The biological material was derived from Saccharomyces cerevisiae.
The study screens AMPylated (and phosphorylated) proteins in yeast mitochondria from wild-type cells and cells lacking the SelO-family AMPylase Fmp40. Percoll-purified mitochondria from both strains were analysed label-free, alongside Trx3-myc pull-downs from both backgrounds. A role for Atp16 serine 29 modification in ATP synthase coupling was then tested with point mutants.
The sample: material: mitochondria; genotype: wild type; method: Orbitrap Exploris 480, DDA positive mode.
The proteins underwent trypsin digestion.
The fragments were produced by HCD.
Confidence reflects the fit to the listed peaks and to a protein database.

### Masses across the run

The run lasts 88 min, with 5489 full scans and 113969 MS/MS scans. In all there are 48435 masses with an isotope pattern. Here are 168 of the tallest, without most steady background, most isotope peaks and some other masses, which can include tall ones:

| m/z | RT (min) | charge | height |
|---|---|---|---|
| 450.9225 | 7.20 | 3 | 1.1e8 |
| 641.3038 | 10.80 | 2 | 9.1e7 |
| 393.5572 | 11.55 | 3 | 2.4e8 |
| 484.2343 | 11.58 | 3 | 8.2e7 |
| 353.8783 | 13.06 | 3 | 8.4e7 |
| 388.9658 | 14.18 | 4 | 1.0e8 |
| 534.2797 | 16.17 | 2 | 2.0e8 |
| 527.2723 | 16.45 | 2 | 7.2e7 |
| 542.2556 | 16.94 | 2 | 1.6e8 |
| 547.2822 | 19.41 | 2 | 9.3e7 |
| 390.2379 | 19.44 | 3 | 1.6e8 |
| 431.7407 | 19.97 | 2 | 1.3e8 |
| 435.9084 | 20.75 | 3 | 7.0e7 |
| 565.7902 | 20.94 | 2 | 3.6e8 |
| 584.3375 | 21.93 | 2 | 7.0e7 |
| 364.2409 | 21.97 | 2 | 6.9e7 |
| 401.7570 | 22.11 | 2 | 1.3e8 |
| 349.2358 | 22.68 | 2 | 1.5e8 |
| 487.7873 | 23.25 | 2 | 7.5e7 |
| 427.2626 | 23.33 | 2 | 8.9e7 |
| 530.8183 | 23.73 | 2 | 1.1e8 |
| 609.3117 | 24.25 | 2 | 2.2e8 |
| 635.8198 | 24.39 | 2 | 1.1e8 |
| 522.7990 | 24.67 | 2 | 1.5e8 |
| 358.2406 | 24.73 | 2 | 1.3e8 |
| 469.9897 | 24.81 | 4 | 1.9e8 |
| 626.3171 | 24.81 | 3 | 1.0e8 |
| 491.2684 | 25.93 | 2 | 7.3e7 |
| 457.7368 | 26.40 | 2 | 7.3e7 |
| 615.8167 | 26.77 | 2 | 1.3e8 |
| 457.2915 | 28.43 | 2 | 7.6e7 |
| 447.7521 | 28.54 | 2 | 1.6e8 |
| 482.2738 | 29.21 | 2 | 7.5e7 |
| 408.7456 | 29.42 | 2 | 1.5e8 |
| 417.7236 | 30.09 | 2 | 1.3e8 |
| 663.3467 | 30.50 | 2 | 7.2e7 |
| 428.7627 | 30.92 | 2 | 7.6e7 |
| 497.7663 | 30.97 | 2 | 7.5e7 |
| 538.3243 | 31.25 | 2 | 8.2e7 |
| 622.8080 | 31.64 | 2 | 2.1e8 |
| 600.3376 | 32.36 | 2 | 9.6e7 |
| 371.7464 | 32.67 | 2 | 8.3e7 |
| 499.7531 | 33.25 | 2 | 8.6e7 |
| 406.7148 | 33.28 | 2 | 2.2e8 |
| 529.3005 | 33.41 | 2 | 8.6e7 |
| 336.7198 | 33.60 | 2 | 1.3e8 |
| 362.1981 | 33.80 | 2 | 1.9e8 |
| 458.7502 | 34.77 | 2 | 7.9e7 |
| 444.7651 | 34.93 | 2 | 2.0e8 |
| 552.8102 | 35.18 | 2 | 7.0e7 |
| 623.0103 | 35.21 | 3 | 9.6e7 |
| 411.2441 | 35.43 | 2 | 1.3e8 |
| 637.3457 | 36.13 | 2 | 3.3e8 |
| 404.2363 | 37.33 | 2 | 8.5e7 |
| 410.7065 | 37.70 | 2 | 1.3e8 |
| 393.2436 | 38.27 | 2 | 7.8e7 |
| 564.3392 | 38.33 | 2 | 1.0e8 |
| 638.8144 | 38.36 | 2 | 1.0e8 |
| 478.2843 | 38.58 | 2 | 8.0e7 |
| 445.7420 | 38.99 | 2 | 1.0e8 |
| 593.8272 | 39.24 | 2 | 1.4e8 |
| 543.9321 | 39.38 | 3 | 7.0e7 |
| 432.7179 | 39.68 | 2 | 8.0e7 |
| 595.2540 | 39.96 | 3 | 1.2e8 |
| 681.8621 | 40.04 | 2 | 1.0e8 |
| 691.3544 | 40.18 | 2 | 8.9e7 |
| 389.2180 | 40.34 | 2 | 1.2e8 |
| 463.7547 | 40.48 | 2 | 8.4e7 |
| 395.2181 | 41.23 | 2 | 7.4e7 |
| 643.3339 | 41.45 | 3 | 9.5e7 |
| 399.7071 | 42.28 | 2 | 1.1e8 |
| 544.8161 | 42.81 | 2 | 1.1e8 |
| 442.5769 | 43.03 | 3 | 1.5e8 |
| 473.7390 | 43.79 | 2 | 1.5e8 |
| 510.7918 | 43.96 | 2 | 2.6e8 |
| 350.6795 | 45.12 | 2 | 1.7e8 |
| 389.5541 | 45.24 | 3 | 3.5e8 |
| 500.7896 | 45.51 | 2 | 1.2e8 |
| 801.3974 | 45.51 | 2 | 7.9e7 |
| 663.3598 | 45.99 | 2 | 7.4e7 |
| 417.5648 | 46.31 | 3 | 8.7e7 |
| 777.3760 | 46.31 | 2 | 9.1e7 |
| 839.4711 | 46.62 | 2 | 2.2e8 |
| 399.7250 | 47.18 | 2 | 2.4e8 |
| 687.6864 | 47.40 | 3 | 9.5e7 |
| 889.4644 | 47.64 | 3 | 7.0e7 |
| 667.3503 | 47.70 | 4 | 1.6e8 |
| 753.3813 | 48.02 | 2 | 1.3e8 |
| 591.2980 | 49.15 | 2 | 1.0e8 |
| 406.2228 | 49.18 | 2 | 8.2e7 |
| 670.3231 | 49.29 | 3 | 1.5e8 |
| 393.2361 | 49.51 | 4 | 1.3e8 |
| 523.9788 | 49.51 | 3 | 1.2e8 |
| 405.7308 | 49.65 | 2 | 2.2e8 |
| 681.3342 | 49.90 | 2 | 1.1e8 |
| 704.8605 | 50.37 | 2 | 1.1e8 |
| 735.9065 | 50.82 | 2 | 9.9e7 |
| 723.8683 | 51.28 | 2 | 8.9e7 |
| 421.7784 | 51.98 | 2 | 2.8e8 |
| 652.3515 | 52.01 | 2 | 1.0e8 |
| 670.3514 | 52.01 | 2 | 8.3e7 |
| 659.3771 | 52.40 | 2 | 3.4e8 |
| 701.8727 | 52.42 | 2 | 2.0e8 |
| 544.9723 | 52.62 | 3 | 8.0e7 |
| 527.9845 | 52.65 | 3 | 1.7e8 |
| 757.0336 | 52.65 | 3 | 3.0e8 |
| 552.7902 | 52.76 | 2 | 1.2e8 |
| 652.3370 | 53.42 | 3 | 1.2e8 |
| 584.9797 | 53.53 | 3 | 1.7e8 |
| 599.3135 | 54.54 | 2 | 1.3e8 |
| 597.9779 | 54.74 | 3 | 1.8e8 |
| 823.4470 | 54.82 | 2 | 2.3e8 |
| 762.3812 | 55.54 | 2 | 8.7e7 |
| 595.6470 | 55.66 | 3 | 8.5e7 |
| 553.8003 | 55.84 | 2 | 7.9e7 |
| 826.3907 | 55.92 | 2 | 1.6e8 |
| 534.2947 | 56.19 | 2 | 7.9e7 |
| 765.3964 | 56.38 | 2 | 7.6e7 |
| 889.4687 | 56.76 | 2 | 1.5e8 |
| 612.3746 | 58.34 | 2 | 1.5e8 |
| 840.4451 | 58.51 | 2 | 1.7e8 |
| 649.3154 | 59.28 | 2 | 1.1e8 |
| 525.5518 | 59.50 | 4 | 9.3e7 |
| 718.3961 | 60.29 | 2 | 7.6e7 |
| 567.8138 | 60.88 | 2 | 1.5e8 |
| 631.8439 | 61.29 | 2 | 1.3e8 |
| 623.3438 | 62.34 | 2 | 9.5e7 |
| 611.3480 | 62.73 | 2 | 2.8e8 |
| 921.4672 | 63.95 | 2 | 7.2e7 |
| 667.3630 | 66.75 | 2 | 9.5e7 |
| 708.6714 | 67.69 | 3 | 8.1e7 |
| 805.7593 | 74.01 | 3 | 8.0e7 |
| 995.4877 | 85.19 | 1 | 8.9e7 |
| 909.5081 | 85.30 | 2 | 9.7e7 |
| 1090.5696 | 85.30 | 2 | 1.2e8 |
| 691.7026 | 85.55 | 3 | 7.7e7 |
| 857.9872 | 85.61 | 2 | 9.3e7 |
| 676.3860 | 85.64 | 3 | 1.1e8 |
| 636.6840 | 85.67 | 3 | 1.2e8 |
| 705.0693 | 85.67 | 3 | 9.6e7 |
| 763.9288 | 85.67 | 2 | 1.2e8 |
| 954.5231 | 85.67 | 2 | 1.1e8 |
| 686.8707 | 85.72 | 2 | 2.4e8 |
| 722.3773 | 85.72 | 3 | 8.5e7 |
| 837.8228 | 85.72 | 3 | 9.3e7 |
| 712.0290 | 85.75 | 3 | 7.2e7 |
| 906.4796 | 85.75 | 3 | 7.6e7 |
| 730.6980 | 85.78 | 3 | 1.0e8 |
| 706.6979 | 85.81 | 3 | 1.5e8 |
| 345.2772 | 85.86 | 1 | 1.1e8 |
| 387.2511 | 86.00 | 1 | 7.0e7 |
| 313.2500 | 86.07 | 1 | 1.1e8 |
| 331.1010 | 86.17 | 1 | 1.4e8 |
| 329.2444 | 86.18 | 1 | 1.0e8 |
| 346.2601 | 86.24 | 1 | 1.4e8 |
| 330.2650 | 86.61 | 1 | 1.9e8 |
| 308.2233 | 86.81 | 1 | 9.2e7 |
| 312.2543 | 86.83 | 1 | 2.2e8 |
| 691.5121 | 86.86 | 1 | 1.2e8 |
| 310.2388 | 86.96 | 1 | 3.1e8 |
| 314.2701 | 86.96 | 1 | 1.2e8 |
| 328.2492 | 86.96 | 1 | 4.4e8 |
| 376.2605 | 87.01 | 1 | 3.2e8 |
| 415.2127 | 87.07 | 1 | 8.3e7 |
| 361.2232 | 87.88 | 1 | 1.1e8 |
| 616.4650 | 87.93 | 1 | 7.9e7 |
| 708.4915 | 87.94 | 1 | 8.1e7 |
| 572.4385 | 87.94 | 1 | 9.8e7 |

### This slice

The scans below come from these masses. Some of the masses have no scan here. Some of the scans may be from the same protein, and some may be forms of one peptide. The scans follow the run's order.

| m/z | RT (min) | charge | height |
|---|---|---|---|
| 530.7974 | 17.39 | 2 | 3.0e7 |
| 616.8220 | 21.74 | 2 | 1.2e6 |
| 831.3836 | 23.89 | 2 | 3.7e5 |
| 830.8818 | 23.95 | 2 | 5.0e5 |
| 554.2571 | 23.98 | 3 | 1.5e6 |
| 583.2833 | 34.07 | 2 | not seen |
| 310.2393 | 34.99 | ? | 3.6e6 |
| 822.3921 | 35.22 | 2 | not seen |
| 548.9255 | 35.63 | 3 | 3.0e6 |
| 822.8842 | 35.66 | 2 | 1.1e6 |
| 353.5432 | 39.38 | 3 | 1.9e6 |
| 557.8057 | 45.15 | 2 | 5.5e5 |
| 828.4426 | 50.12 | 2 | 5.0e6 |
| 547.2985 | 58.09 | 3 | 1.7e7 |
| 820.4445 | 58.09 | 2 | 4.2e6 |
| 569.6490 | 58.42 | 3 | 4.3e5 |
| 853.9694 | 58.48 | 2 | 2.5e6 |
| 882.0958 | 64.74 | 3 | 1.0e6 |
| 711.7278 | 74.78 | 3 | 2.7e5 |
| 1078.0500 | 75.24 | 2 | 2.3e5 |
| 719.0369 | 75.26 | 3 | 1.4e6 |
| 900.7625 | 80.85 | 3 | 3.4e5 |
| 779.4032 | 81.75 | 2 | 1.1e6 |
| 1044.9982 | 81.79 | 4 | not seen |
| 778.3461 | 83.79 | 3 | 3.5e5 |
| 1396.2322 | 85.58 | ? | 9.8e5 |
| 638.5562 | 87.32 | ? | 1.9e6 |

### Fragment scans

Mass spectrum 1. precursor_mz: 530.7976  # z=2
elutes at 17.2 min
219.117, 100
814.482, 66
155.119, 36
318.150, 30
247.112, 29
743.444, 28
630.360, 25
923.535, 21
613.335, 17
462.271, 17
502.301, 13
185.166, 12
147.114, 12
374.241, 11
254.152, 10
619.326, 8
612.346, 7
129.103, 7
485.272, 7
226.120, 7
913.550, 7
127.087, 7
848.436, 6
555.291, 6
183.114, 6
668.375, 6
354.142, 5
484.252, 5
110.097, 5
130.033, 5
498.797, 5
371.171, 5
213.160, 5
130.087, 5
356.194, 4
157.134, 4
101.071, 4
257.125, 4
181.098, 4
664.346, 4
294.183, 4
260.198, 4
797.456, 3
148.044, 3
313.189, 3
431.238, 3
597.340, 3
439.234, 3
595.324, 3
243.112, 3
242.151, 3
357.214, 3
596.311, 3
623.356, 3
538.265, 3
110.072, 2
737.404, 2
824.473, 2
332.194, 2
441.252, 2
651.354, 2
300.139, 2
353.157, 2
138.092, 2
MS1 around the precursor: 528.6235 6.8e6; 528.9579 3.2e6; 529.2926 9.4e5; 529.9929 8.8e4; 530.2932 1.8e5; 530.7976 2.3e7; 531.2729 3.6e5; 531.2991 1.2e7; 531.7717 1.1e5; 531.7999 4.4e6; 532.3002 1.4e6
Ion assignments: y1 147.114, y3 332.194, y6 619.326, y8 848.436, b2 213.160, y1-H2O 129.103, y1-NH3 130.087, a2 185.166, imm(Q) 101.071
Best candidate: LVTQGMVQGK
Confidence: 0.90
Not ruled out: none found

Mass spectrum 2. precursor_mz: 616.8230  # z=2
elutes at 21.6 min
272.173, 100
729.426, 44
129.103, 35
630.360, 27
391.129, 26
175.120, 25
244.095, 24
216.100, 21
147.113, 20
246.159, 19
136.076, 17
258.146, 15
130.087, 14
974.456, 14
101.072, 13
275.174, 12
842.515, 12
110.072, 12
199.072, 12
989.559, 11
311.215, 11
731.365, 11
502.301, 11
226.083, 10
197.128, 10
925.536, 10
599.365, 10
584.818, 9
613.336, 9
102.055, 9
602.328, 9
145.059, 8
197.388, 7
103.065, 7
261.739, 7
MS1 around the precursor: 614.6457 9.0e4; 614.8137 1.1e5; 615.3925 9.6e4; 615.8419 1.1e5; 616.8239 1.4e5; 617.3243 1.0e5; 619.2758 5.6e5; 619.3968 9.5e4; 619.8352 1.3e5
Ion assignments: y1 147.113, y2 275.174, y4 502.301, y5 630.360, y6 729.426, y7 842.515, y8 989.559, b2 244.095, b3 391.129, y1-H2O 129.103, y1-NH3 130.087, y2-NH3 258.146, y5-NH3 613.336, b2-H2O 226.083, a2 216.100, imm(Q) 101.072, imm(E) 102.055
Best candidate: NEM[+15.9949]IVQNLQK
Confidence: 0.99
Not ruled out: none found

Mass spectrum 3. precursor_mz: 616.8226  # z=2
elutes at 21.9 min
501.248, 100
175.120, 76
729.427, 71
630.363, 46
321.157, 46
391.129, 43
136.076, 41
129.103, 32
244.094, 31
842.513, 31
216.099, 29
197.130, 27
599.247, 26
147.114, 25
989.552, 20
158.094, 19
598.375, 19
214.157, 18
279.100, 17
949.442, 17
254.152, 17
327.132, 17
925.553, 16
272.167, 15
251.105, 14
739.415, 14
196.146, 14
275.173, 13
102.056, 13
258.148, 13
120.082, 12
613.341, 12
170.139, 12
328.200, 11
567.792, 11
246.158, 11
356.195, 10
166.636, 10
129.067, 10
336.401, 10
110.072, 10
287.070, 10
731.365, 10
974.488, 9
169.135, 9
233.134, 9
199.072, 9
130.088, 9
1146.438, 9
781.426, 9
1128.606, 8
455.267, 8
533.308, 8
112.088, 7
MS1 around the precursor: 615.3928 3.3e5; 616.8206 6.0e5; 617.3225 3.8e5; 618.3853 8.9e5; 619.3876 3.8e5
The same precursor as scan 2 and at about the same time. Shared peaks include that scan's b2, b3, y1, y2, y5, y6, y7 and y8.
Ion assignments: y1 147.114, y2 275.173, y5 630.363, y6 729.427, y7 842.513, y8 989.552, b2 244.094, b3 391.129, y1-H2O 129.103, y1-NH3 130.088, y2-NH3 258.148, y5-NH3 613.341, y8-CH4SO 925.553, b3-CH4SO 327.132, a2 216.099, internal QNL 356.195, internal IVQN 455.267, imm(E) 102.056
Best candidate: NEM[+15.9949]IVQNLQK
Confidence: 0.99
Not ruled out: none found

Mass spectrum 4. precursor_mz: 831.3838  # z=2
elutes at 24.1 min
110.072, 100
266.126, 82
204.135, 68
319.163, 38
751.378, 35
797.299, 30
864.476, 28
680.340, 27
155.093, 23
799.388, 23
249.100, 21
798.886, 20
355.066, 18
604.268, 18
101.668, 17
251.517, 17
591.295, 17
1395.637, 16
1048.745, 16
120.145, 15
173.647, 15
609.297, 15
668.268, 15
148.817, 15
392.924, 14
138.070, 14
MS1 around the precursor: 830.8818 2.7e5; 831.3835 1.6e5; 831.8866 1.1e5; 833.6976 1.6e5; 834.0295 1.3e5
Ion assignments: y2 204.135, y3 319.163, y6 668.268, y7 797.299, y13 1395.637, b2 266.126, b5 609.297, b6 680.340, b7 751.378, b2-NH3 249.100, b5-H2O 591.295, prec-CH4SO^2 798.886, imm(H) 110.072, prec-CH4SO^2 13C 799.388
Best candidate: HQETLAAIESM[+15.9949]DN[+0.9840]GK via the M+1 peak
Confidence: 0.65
Not ruled out: none found

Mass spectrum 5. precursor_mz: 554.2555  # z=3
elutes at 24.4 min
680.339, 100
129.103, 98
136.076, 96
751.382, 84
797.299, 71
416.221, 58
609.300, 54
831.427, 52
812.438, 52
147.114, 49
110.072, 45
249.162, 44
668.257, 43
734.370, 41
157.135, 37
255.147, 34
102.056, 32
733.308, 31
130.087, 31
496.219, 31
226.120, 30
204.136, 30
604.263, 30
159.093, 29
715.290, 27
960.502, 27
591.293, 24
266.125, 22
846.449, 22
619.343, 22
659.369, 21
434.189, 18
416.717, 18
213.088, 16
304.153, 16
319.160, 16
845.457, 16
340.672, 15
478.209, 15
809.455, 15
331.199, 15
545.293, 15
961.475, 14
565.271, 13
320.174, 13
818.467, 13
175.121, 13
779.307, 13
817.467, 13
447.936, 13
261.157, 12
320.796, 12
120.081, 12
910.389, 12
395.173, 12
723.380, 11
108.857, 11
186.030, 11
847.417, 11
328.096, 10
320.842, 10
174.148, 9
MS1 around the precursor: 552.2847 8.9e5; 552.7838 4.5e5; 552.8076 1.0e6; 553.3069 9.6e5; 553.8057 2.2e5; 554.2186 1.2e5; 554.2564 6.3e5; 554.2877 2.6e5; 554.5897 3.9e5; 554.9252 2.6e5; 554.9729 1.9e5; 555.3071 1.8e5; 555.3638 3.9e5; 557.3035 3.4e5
Ion assignments: y1 147.114, y2 204.136, y3 319.160, y4 434.189, y6 668.257, y7 797.299, y8 910.389, b2 266.125, b3 395.173, b4 496.219, b5 609.300, b6 680.339, b6^2 340.672, b7 751.382, y1-H2O 129.103, y1-NH3 130.087, y6-CH4SO 604.263, y7-CH4SO 733.308, b4-H2O 478.209, b5-H2O 591.293, b8-H2O 846.449, b8-NH3 847.417, a7 723.380, imm(E) 102.056, imm(H) 110.072
Best candidate: HQETLAAIESM[+15.9949]DN[+0.9840]GK
Confidence: 0.99
Not ruled out: none found

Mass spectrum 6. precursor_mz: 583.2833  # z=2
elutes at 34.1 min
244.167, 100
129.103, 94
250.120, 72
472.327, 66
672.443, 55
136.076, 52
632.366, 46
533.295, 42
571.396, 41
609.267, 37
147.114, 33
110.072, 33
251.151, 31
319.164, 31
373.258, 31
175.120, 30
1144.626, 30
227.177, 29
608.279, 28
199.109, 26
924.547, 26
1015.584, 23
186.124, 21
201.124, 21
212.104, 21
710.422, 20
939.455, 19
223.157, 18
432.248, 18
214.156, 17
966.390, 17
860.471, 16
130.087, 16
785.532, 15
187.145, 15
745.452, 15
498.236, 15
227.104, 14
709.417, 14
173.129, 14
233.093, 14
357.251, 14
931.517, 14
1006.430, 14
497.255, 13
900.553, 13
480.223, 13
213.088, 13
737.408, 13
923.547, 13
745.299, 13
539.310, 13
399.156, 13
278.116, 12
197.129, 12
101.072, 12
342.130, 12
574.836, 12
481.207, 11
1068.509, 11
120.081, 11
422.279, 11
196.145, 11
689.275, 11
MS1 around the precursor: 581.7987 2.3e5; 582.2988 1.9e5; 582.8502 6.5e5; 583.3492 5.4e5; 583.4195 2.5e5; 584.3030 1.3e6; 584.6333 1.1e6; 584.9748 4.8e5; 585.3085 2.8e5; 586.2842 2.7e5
Ion assignments: y1 147.114, y3 422.279, y7 939.455, y8 1068.509, b2 227.104, b3 342.130, y1-H2O 129.103, y1-NH3 130.087, a2 199.109, imm(F) 120.081
Best candidate: PEDTWDFKK
Confidence: 0.70
Not ruled out: none found

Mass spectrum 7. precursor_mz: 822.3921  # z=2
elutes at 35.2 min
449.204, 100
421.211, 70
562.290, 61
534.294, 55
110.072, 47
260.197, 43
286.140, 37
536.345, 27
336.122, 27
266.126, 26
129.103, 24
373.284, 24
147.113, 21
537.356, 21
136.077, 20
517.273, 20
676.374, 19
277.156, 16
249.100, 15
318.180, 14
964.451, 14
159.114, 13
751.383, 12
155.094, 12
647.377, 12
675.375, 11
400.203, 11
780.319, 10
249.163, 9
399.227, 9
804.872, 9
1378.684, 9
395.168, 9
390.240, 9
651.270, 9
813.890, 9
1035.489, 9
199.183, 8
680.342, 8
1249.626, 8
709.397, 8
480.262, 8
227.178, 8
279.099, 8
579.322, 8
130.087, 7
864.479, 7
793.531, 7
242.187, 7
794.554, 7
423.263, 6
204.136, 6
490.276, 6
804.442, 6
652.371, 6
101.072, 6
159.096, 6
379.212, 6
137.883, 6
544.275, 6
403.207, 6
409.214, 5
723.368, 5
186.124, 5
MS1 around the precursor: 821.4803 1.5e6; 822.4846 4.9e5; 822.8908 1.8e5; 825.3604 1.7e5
Compared with scan 5, the neutral mass is about 16.98 Da lighter. Shared peaks include that scan's b2, b3, b6, b7, y1 and y2. Moved by the same mass: scan 5's y6 to 651.270, y7 to 780.319.
Ion assignments: y1 147.113, y2 204.136, y3 318.180, y6 651.270, y7 780.319, y9 964.451, y10 1035.489, y12 1249.626, y13 1378.684, b2 266.126, b3 395.168, b6 680.342, b7 751.383, b8 864.479, y1-H2O 129.103, y1-NH3 130.087, y2-H2O 186.124, b2-NH3 249.100, prec-NH3^2 813.890, imm(Q) 101.072, imm(H) 110.072
Best candidate: HQETLAAIESMDNGK
Confidence: 0.99
Not ruled out: none found

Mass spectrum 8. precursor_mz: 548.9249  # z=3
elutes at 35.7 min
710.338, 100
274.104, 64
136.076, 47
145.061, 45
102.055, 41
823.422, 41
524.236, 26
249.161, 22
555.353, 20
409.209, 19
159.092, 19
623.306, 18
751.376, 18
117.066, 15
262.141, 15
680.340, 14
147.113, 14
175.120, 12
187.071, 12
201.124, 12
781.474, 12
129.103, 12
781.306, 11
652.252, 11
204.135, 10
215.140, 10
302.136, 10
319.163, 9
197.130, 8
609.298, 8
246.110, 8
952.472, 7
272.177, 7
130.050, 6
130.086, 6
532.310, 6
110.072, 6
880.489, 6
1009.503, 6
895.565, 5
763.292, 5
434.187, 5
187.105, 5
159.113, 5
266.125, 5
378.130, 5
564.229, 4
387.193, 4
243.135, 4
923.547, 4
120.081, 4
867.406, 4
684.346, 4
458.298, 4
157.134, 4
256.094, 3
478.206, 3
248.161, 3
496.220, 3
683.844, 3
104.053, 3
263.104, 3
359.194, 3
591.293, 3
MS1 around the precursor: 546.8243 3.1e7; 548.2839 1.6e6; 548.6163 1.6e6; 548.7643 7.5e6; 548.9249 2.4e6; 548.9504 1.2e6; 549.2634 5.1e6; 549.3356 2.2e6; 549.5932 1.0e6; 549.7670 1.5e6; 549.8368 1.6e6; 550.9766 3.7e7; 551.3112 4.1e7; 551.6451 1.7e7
Relative to scan 7, the neutral mass is about 0.98 Da heavier. The peaks in common include that scan's b2, b6, b7, y1 and y2. Moved by the same mass: scan 7's y3 to 319.163, y7 to 781.306.
Ion assignments: y1 147.113, y2 204.135, y3 319.163, y4 434.187, y7 781.306, b2 266.125, b4 496.220, b5 609.298, b6 680.340, b7 751.376, y1-H2O 129.103, y1-NH3 130.086, y2-NH3 187.105, y3-NH3 302.136, y7-H2O 763.292, b4-H2O 478.206, b5-H2O 591.293, imm(E) 102.055, imm(M) 104.053, imm(H) 110.072
Best candidate: HQETLAAIESMDN[+0.9840]GK
Confidence: 0.99
Not ruled out: none found

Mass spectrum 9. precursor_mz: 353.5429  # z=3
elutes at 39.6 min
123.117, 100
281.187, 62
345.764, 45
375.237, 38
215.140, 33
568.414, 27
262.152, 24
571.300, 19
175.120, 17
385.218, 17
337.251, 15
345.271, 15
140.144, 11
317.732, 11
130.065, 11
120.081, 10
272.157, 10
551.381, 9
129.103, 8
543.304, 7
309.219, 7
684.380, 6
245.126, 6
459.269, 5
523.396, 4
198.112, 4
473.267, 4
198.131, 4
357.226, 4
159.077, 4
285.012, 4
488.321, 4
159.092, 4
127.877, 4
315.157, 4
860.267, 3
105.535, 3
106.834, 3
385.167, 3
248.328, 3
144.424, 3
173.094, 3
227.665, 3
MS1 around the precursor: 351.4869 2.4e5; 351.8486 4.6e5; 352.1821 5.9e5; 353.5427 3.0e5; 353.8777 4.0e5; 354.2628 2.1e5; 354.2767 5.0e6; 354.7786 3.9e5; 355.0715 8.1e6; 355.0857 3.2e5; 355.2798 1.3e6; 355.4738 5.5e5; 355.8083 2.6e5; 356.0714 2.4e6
Ion assignments: y1 175.120, y2 262.152, y3 375.237, y4 488.321, y7^2 473.267, b3 385.218, b4 571.300, b5 684.380, y2-NH3 245.126, a3 357.226, a4 543.304, imm(W) 159.092
Best candidate: IRDWLISR
Confidence: 0.99
Not ruled out: none found

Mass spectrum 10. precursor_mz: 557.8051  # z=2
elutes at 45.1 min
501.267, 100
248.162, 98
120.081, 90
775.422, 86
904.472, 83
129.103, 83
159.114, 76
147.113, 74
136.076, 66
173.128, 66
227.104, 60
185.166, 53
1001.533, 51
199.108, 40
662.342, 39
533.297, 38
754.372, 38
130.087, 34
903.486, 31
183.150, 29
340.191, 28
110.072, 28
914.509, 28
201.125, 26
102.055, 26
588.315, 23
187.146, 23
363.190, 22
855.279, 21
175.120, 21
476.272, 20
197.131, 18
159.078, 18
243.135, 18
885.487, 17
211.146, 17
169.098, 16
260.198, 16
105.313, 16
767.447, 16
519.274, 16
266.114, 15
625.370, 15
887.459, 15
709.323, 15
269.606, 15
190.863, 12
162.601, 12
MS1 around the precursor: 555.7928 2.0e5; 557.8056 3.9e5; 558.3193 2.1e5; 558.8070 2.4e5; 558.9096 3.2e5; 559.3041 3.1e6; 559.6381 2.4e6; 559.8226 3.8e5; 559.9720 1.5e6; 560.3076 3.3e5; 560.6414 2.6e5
Ion assignments: y1 147.113, y2 248.162, y3 363.190, y4 476.272, y5 533.297, y6 662.342, y7 775.422, y8 904.472, y9 1001.533, y9^2 501.267, b2 211.146, b3 340.191, y1-H2O 129.103, y1-NH3 130.087, y8-NH3 887.459, a2 183.150, internal PE-CO 199.108, internal PE 227.104, internal EL 243.135, imm(E) 102.055
Best candidate: LPELEGLDTK
Confidence: 0.99
Not ruled out: none found

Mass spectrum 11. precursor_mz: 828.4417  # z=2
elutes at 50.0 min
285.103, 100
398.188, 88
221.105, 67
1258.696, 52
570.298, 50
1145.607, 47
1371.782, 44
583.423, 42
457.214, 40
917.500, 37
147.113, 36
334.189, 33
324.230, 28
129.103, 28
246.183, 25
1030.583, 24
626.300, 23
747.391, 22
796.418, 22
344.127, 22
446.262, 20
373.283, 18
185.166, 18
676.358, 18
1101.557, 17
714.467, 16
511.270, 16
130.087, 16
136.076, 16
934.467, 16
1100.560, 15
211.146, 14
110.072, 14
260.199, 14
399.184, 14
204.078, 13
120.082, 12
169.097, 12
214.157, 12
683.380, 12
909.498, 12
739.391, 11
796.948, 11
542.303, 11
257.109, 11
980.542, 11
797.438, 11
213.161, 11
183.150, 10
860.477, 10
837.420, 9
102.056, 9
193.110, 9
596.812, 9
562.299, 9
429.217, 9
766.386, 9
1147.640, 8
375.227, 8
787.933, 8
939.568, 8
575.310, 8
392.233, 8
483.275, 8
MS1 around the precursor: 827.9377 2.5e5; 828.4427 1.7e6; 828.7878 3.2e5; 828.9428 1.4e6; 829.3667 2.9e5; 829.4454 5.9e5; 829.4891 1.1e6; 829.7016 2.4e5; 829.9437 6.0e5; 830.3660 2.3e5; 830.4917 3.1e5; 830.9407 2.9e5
Ion assignments: y1 147.113, y2 246.183, y3 375.227, y4 446.262, y5 575.310, y6 676.358, y7 747.391, y8 860.477, y9 917.500, y10 1030.583, y11 1145.607, y12 1258.696, y13 1371.782, b2 285.103, b3 398.188, b4 511.270, b5 626.300, b6 739.391, b7 796.418, b8 909.498, b9 980.542, y1-H2O 129.103, y1-NH3 130.087, b2-CH4SO 221.105, b3-CH4SO 334.189, b5-CH4SO 562.299, b11-H2O^2 596.812, a2 257.109, a4 483.275, imm(E) 102.056, imm(H) 110.072
Best candidate: M[+15.9949]HLIDLGIATEAEVK
Confidence: 0.99
Not ruled out: none found

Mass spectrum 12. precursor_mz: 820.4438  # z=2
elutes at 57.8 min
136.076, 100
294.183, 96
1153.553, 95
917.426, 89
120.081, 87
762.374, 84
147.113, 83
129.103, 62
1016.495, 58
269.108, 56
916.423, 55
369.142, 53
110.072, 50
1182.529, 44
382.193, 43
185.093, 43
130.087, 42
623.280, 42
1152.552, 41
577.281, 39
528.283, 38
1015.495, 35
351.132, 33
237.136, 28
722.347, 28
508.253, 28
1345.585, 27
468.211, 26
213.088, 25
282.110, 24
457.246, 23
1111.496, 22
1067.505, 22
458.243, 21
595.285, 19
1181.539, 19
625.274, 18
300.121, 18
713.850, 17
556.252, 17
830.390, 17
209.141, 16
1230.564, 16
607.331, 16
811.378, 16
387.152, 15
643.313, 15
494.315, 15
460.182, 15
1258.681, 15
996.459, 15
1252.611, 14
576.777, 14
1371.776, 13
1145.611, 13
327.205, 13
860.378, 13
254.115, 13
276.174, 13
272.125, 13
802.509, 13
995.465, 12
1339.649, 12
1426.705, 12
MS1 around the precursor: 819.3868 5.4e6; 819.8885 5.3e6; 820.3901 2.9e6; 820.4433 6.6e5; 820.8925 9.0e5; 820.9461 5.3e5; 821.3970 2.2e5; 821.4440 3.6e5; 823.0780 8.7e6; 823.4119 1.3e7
Compared with scan 11, this peptide measures about 16.00 Da lighter. Recurring here: scan 11's y1, y11 and y13. Moved by the same mass: that scan's b2 to 269.108, b3 to 382.193.
Ion assignments: y1 147.113, y11 1145.611, y13 1371.776, b2 269.108, b3 382.193, y1-H2O 129.103, y1-NH3 130.087, imm(H) 110.072
Best candidate: MHLIDLGIATEAEVK
Confidence: 0.90
Not ruled out: none found

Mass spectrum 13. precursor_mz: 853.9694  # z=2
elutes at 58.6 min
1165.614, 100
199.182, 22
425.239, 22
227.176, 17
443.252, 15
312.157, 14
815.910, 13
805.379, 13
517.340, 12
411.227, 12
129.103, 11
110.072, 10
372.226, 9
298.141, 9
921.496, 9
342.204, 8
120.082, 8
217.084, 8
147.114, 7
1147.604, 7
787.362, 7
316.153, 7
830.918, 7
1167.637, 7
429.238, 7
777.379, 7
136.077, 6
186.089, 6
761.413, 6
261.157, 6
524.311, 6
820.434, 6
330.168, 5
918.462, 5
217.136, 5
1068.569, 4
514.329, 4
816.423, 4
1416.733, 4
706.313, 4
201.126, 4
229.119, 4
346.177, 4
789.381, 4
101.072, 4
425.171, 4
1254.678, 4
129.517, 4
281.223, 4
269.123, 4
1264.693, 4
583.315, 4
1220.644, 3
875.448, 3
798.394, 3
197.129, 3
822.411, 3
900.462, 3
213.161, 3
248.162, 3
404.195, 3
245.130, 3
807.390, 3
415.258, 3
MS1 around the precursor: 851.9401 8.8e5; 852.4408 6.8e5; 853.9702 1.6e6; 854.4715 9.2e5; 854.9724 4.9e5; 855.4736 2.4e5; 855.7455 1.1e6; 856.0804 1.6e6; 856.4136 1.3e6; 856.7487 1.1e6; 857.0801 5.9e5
Ion assignments: y1 147.114, y2 248.162, y5 517.340, y8 820.434, y9 921.496, y10 1068.569, y11 1165.614, y11^2 583.315, y12 1264.693, b2 227.176, b3 342.204, b4 443.252, y1-H2O 129.103, y11-H2O 1147.604, b4-H2O 425.239, b5-H2O 524.311, a2 199.182, a4 415.258, internal VP 197.129, internal TV 201.126, internal VL 213.161, internal DT 217.084, internal PF-CO 217.136, internal ID 229.119, internal PF 245.130, internal DTV-H2O 298.141, internal IDT-H2O 312.157, internal DTV 316.153, internal IDT 330.168, internal PFT 346.177, internal IDTV 429.238, imm(F) 120.082
Best candidate: IIDTVPFTSTDGVLTK
Confidence: 0.99
Not ruled out: none found

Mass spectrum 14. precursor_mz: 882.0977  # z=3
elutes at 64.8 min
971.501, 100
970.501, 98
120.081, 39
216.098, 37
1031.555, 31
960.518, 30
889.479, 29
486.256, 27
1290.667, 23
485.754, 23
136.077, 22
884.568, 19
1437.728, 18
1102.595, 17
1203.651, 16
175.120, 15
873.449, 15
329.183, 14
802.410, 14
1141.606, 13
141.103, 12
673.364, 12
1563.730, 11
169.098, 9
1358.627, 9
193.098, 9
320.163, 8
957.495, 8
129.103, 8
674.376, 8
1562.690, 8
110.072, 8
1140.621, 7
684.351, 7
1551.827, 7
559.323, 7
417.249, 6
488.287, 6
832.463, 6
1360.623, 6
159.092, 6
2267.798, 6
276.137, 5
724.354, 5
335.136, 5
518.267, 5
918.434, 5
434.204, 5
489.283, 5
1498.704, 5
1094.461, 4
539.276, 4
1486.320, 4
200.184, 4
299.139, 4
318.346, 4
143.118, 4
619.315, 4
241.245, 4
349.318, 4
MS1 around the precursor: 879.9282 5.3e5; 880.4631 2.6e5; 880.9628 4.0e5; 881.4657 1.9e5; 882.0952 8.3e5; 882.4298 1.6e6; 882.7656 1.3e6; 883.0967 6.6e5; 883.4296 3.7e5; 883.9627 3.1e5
Ion assignments: y1 175.120, y3 417.249, y4 488.287, y5 559.323, y6 673.364, y7 802.410, y8 873.449, y9 970.501, y9^2 485.754, b3 335.136, b4 434.204, b6 684.351, a2 193.098, internal AFG 276.137, imm(H) 110.072, imm(F) 120.081, imm(Y) 136.077, imm(W) 159.092, y9^2 13C 486.256, y9 13C 971.501
Best candidate: GYNVIHPM[+15.9949]GWDAFGLPAENAAIER
Confidence: 0.99
Not ruled out: none found

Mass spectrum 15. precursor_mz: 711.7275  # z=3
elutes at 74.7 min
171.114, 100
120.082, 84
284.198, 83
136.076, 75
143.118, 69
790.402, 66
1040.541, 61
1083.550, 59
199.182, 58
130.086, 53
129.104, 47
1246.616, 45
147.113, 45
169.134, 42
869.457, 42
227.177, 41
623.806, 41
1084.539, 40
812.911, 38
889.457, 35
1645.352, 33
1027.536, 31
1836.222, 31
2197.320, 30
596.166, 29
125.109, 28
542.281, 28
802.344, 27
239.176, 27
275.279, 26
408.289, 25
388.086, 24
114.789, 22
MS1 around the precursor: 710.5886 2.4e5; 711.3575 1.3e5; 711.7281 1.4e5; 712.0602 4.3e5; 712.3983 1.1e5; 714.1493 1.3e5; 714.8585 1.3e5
Ion assignments: y1 147.113, y8 790.402, y9 889.457, y11 1083.550, y11^2 542.281, y12 1246.616, y12^2 623.806, b2 171.114, b3 284.198, y1-H2O 129.104, y1-NH3 130.086, a2 143.118, internal II-CO 199.182, internal II 227.177, imm(Y) 136.076
Best candidate: VAIIIYTLYGHVAATAEAEK
Confidence: 0.90
Not ruled out: none found

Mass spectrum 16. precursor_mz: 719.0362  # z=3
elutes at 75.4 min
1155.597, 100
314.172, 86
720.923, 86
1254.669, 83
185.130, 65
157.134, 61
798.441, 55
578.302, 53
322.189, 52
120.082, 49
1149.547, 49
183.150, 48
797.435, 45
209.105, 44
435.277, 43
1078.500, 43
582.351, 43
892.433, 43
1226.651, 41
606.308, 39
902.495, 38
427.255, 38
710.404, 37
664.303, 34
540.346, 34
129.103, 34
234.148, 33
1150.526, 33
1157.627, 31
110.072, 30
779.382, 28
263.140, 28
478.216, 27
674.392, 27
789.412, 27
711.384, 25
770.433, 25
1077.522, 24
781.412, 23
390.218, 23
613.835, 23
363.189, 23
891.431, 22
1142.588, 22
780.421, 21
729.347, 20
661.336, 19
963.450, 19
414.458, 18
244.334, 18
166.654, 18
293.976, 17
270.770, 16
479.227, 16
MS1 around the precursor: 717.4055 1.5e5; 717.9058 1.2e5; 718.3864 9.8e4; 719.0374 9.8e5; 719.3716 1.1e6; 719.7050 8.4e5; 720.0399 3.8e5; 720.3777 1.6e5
Ion assignments: y2 234.148, y3 363.189, y4 478.216, y5 664.303, y7 891.431, b2 209.105, b3 322.189, b4 435.277, b5 582.351, b6 710.404, b7 797.435, y1-H2O 129.103, b7-NH3 780.421, b7-H2O^2 390.218, imm(H) 110.072, imm(F) 120.082
Best candidate: AHILFQSPIADALNWDESK
Confidence: 0.99
Not ruled out: none found

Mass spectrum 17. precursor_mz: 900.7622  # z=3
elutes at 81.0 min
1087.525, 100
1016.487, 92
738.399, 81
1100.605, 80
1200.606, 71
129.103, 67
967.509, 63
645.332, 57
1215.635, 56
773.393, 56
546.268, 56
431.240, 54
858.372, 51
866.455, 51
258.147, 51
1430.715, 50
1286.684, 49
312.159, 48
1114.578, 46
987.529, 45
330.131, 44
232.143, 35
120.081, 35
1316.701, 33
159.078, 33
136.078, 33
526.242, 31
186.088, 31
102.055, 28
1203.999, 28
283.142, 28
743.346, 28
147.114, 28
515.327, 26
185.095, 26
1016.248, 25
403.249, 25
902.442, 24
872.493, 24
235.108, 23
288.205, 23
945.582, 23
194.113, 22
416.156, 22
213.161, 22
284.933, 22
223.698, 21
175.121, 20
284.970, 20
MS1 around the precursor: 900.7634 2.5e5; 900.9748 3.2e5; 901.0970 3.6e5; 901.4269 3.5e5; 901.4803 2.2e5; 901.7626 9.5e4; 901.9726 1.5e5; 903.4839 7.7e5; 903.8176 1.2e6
Ion assignments: y1 175.121, y2 232.143, y4 431.240, y5 546.268, y6 645.332, y7 773.393, y8 902.442, y9 1016.487, y10 1087.525, y11 1200.606, b3 330.131, b6 743.346, b7 858.372, a1 102.055, internal DPV 312.159
Best candidate: EAEINWDPVDMTVLANEQVDAQGR
Confidence: 0.99
Not ruled out: none found

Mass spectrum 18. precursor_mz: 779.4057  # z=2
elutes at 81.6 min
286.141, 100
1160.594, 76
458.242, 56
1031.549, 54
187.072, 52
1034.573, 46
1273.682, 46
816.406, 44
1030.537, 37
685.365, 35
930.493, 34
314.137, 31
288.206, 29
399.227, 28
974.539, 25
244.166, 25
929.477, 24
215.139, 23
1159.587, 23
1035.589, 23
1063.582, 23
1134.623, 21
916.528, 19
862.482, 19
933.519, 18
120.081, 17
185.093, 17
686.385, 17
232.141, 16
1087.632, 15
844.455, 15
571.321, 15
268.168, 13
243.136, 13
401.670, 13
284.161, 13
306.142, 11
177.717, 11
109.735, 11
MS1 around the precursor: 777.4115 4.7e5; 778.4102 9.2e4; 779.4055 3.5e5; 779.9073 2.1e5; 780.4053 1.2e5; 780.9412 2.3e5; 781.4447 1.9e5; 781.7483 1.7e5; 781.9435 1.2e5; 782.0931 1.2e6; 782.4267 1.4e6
Ion assignments: y2 232.141, y4 458.242, y5 571.321, y6 685.365, y7 816.406, y8 929.477, y9 1030.537, y10 1159.587, b2 187.072, b3 286.141, b4 399.227
Best candidate: DAVIETLMNLPEGR
Confidence: 0.99
Not ruled out: none found

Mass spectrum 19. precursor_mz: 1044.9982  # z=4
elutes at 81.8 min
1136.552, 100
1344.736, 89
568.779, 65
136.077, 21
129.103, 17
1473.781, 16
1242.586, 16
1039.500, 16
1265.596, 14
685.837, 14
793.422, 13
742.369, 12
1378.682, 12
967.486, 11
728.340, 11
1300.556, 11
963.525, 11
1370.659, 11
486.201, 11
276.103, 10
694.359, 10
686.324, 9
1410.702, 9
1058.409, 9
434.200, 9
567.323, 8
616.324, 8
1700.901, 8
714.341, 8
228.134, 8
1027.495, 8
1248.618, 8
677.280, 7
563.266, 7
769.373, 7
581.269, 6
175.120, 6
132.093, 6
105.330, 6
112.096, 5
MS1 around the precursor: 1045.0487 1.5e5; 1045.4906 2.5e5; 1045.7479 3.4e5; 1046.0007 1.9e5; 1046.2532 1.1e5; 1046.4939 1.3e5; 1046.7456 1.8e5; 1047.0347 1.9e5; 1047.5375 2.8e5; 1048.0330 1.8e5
Ion assignments: y6 714.341, y9 1039.500, y10 1136.552, y10^2 568.779, y11 1265.596, y12 1378.682, b12 1242.586, b13 1370.659, b13^2 685.837, b14^2 742.369, y1-H2O 129.103, b11-H2O^2 563.266, b18-H2O^2 967.486, internal VQ 228.134, internal PESSFE 677.280, imm(Y) 136.077
Best candidate: KAPEDIEGSDTVQIELPESSFESYM[+15.9949]LEPPDLSYETSK
Confidence: 0.60
Not ruled out: none found

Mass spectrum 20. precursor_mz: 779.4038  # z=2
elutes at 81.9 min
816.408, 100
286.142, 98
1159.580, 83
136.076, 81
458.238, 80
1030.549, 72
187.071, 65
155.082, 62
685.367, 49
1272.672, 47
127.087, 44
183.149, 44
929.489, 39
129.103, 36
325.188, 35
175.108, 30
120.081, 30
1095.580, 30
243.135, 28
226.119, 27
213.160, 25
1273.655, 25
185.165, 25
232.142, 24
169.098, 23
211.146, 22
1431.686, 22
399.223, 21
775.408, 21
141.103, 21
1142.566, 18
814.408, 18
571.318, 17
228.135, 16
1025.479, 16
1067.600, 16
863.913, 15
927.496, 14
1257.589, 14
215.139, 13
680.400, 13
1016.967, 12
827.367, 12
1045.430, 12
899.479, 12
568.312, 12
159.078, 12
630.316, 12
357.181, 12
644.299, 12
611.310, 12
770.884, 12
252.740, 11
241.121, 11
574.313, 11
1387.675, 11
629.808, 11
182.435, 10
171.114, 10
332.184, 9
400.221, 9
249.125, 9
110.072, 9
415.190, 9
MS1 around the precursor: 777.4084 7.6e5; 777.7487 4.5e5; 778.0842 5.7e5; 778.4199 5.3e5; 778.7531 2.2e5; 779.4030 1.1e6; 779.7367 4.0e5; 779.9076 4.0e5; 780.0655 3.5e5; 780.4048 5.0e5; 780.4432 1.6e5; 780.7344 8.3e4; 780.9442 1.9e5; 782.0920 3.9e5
Same precursor as scan 18 and at about the same time. The peaks in common include scan 18's y2, y4, y5, y6, y7, y8, y9 and y10.
Ion assignments: y2 232.142, y4 458.238, y5 571.318, y6 685.367, y7 816.408, y8 929.489, y9 1030.549, y10 1159.580, y11 1272.672, b2 187.071, b3 286.142, b4 399.223, y10-NH3 1142.566, b6-H2O 611.310, a2 159.078, prec-NH3^2 770.884, internal AV 171.114, internal LP-CO 183.149, internal VI-CO 185.165, internal LP 211.146, internal VI 213.160, internal TL 215.139, internal NL 228.135, internal IE 243.135, internal NLP 325.188
Best candidate: DAVIETLMNLPEGR
Confidence: 0.99
Not ruled out: none found

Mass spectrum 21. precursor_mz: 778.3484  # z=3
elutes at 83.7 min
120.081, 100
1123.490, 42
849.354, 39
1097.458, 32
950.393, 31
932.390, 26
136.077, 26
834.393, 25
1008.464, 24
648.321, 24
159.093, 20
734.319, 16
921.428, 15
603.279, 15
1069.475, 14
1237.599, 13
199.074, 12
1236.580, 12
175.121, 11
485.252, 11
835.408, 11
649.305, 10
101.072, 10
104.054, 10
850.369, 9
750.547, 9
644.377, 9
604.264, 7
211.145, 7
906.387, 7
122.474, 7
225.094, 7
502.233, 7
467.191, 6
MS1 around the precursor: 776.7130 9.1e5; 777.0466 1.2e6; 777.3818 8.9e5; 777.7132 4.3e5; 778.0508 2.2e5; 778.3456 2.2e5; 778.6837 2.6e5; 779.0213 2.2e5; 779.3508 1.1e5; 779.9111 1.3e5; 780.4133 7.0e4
Ion assignments: y1 175.121, y3 485.252, y4 648.321, y5 834.393, y6 921.428, y7 1008.464, y8 1123.490, y9 1236.580, b4 502.233, b5 603.279, b6 734.319, b7 849.354, b8 950.393, b9 1097.458, b8-H2O 932.390, b8-NH3^2 467.191, a9 1069.475, imm(M) 104.054, imm(F) 120.081, imm(Y) 136.077, imm(W) 159.093
Best candidate: RETDTMDTFIDSSWYYFR
Confidence: 0.99
Not ruled out: none found

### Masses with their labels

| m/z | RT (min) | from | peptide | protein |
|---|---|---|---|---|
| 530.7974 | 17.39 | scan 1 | LVTQGMVQGK | NAM2 |
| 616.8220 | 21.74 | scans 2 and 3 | NEM[+15.9949]IVQNLQK | NAM2 |
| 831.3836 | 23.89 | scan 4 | HQETLAAIESM[+15.9949]DN[+0.9840]GK via the M+1 peak (uncertain) | ALD5, if the peptide is right |
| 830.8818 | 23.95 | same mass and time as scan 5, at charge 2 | HQETLAAIESM[+15.9949]DN[+0.9840]GK | ALD5 |
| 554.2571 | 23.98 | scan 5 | HQETLAAIESM[+15.9949]DN[+0.9840]GK | ALD5 |
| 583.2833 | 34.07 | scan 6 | PEDTWDFKK (uncertain) | PDA1, if the peptide is right |
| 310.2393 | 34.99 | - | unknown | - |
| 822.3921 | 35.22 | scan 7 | HQETLAAIESMDNGK | ALD5 |
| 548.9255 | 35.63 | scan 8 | HQETLAAIESMDN[+0.9840]GK | ALD5 |
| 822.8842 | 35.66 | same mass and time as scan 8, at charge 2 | HQETLAAIESMDN[+0.9840]GK | ALD5 |
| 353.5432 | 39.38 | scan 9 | IRDWLISR | NAM2 |
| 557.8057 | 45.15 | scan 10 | LPELEGLDTK | NAM2 |
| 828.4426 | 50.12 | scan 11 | M[+15.9949]HLIDLGIATEAEVK | PDA1 |
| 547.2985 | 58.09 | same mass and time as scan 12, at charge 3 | MHLIDLGIATEAEVK | PDA1 |
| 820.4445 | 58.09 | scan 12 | MHLIDLGIATEAEVK | PDA1 |
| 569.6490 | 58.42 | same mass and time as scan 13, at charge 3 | IIDTVPFTSTDGVLTK | NAM2 |
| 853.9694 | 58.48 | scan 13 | IIDTVPFTSTDGVLTK | NAM2 |
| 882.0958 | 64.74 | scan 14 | GYNVIHPM[+15.9949]GWDAFGLPAENAAIER | NAM2 |
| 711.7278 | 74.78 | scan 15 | VAIIIYTLYGHVAATAEAEK | PST2 |
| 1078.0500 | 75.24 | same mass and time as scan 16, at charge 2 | AHILFQSPIADALNWDESK | NAM2 |
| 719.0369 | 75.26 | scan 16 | AHILFQSPIADALNWDESK | NAM2 |
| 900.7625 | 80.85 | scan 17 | EAEINWDPVDMTVLANEQVDAQGR | NAM2 |
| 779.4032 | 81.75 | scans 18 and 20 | DAVIETLMNLPEGR | NAM2 |
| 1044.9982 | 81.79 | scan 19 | KAPEDIEGSDTVQIELPESSFESYM[+15.9949]LEPPDLSYETSK (uncertain) | PDA1, if the peptide is right |
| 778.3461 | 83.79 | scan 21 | RETDTMDTFIDSSWYYFR | NAM2 |
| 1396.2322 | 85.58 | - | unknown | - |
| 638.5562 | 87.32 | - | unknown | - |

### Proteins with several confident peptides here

- Scans 1, 2, 3, 9, 10, 13, 14, 16, 17, 18, 20 and 21: 10 peptides of Leucine--tRNA ligase, mitochondrial (NAM2, P11325). These scans cover residues 84-107, 167-190, 392-407, 442-449, 479-488, 512-529, 594-603, 671-689, 779-788 and 857-870 of its 894 residues.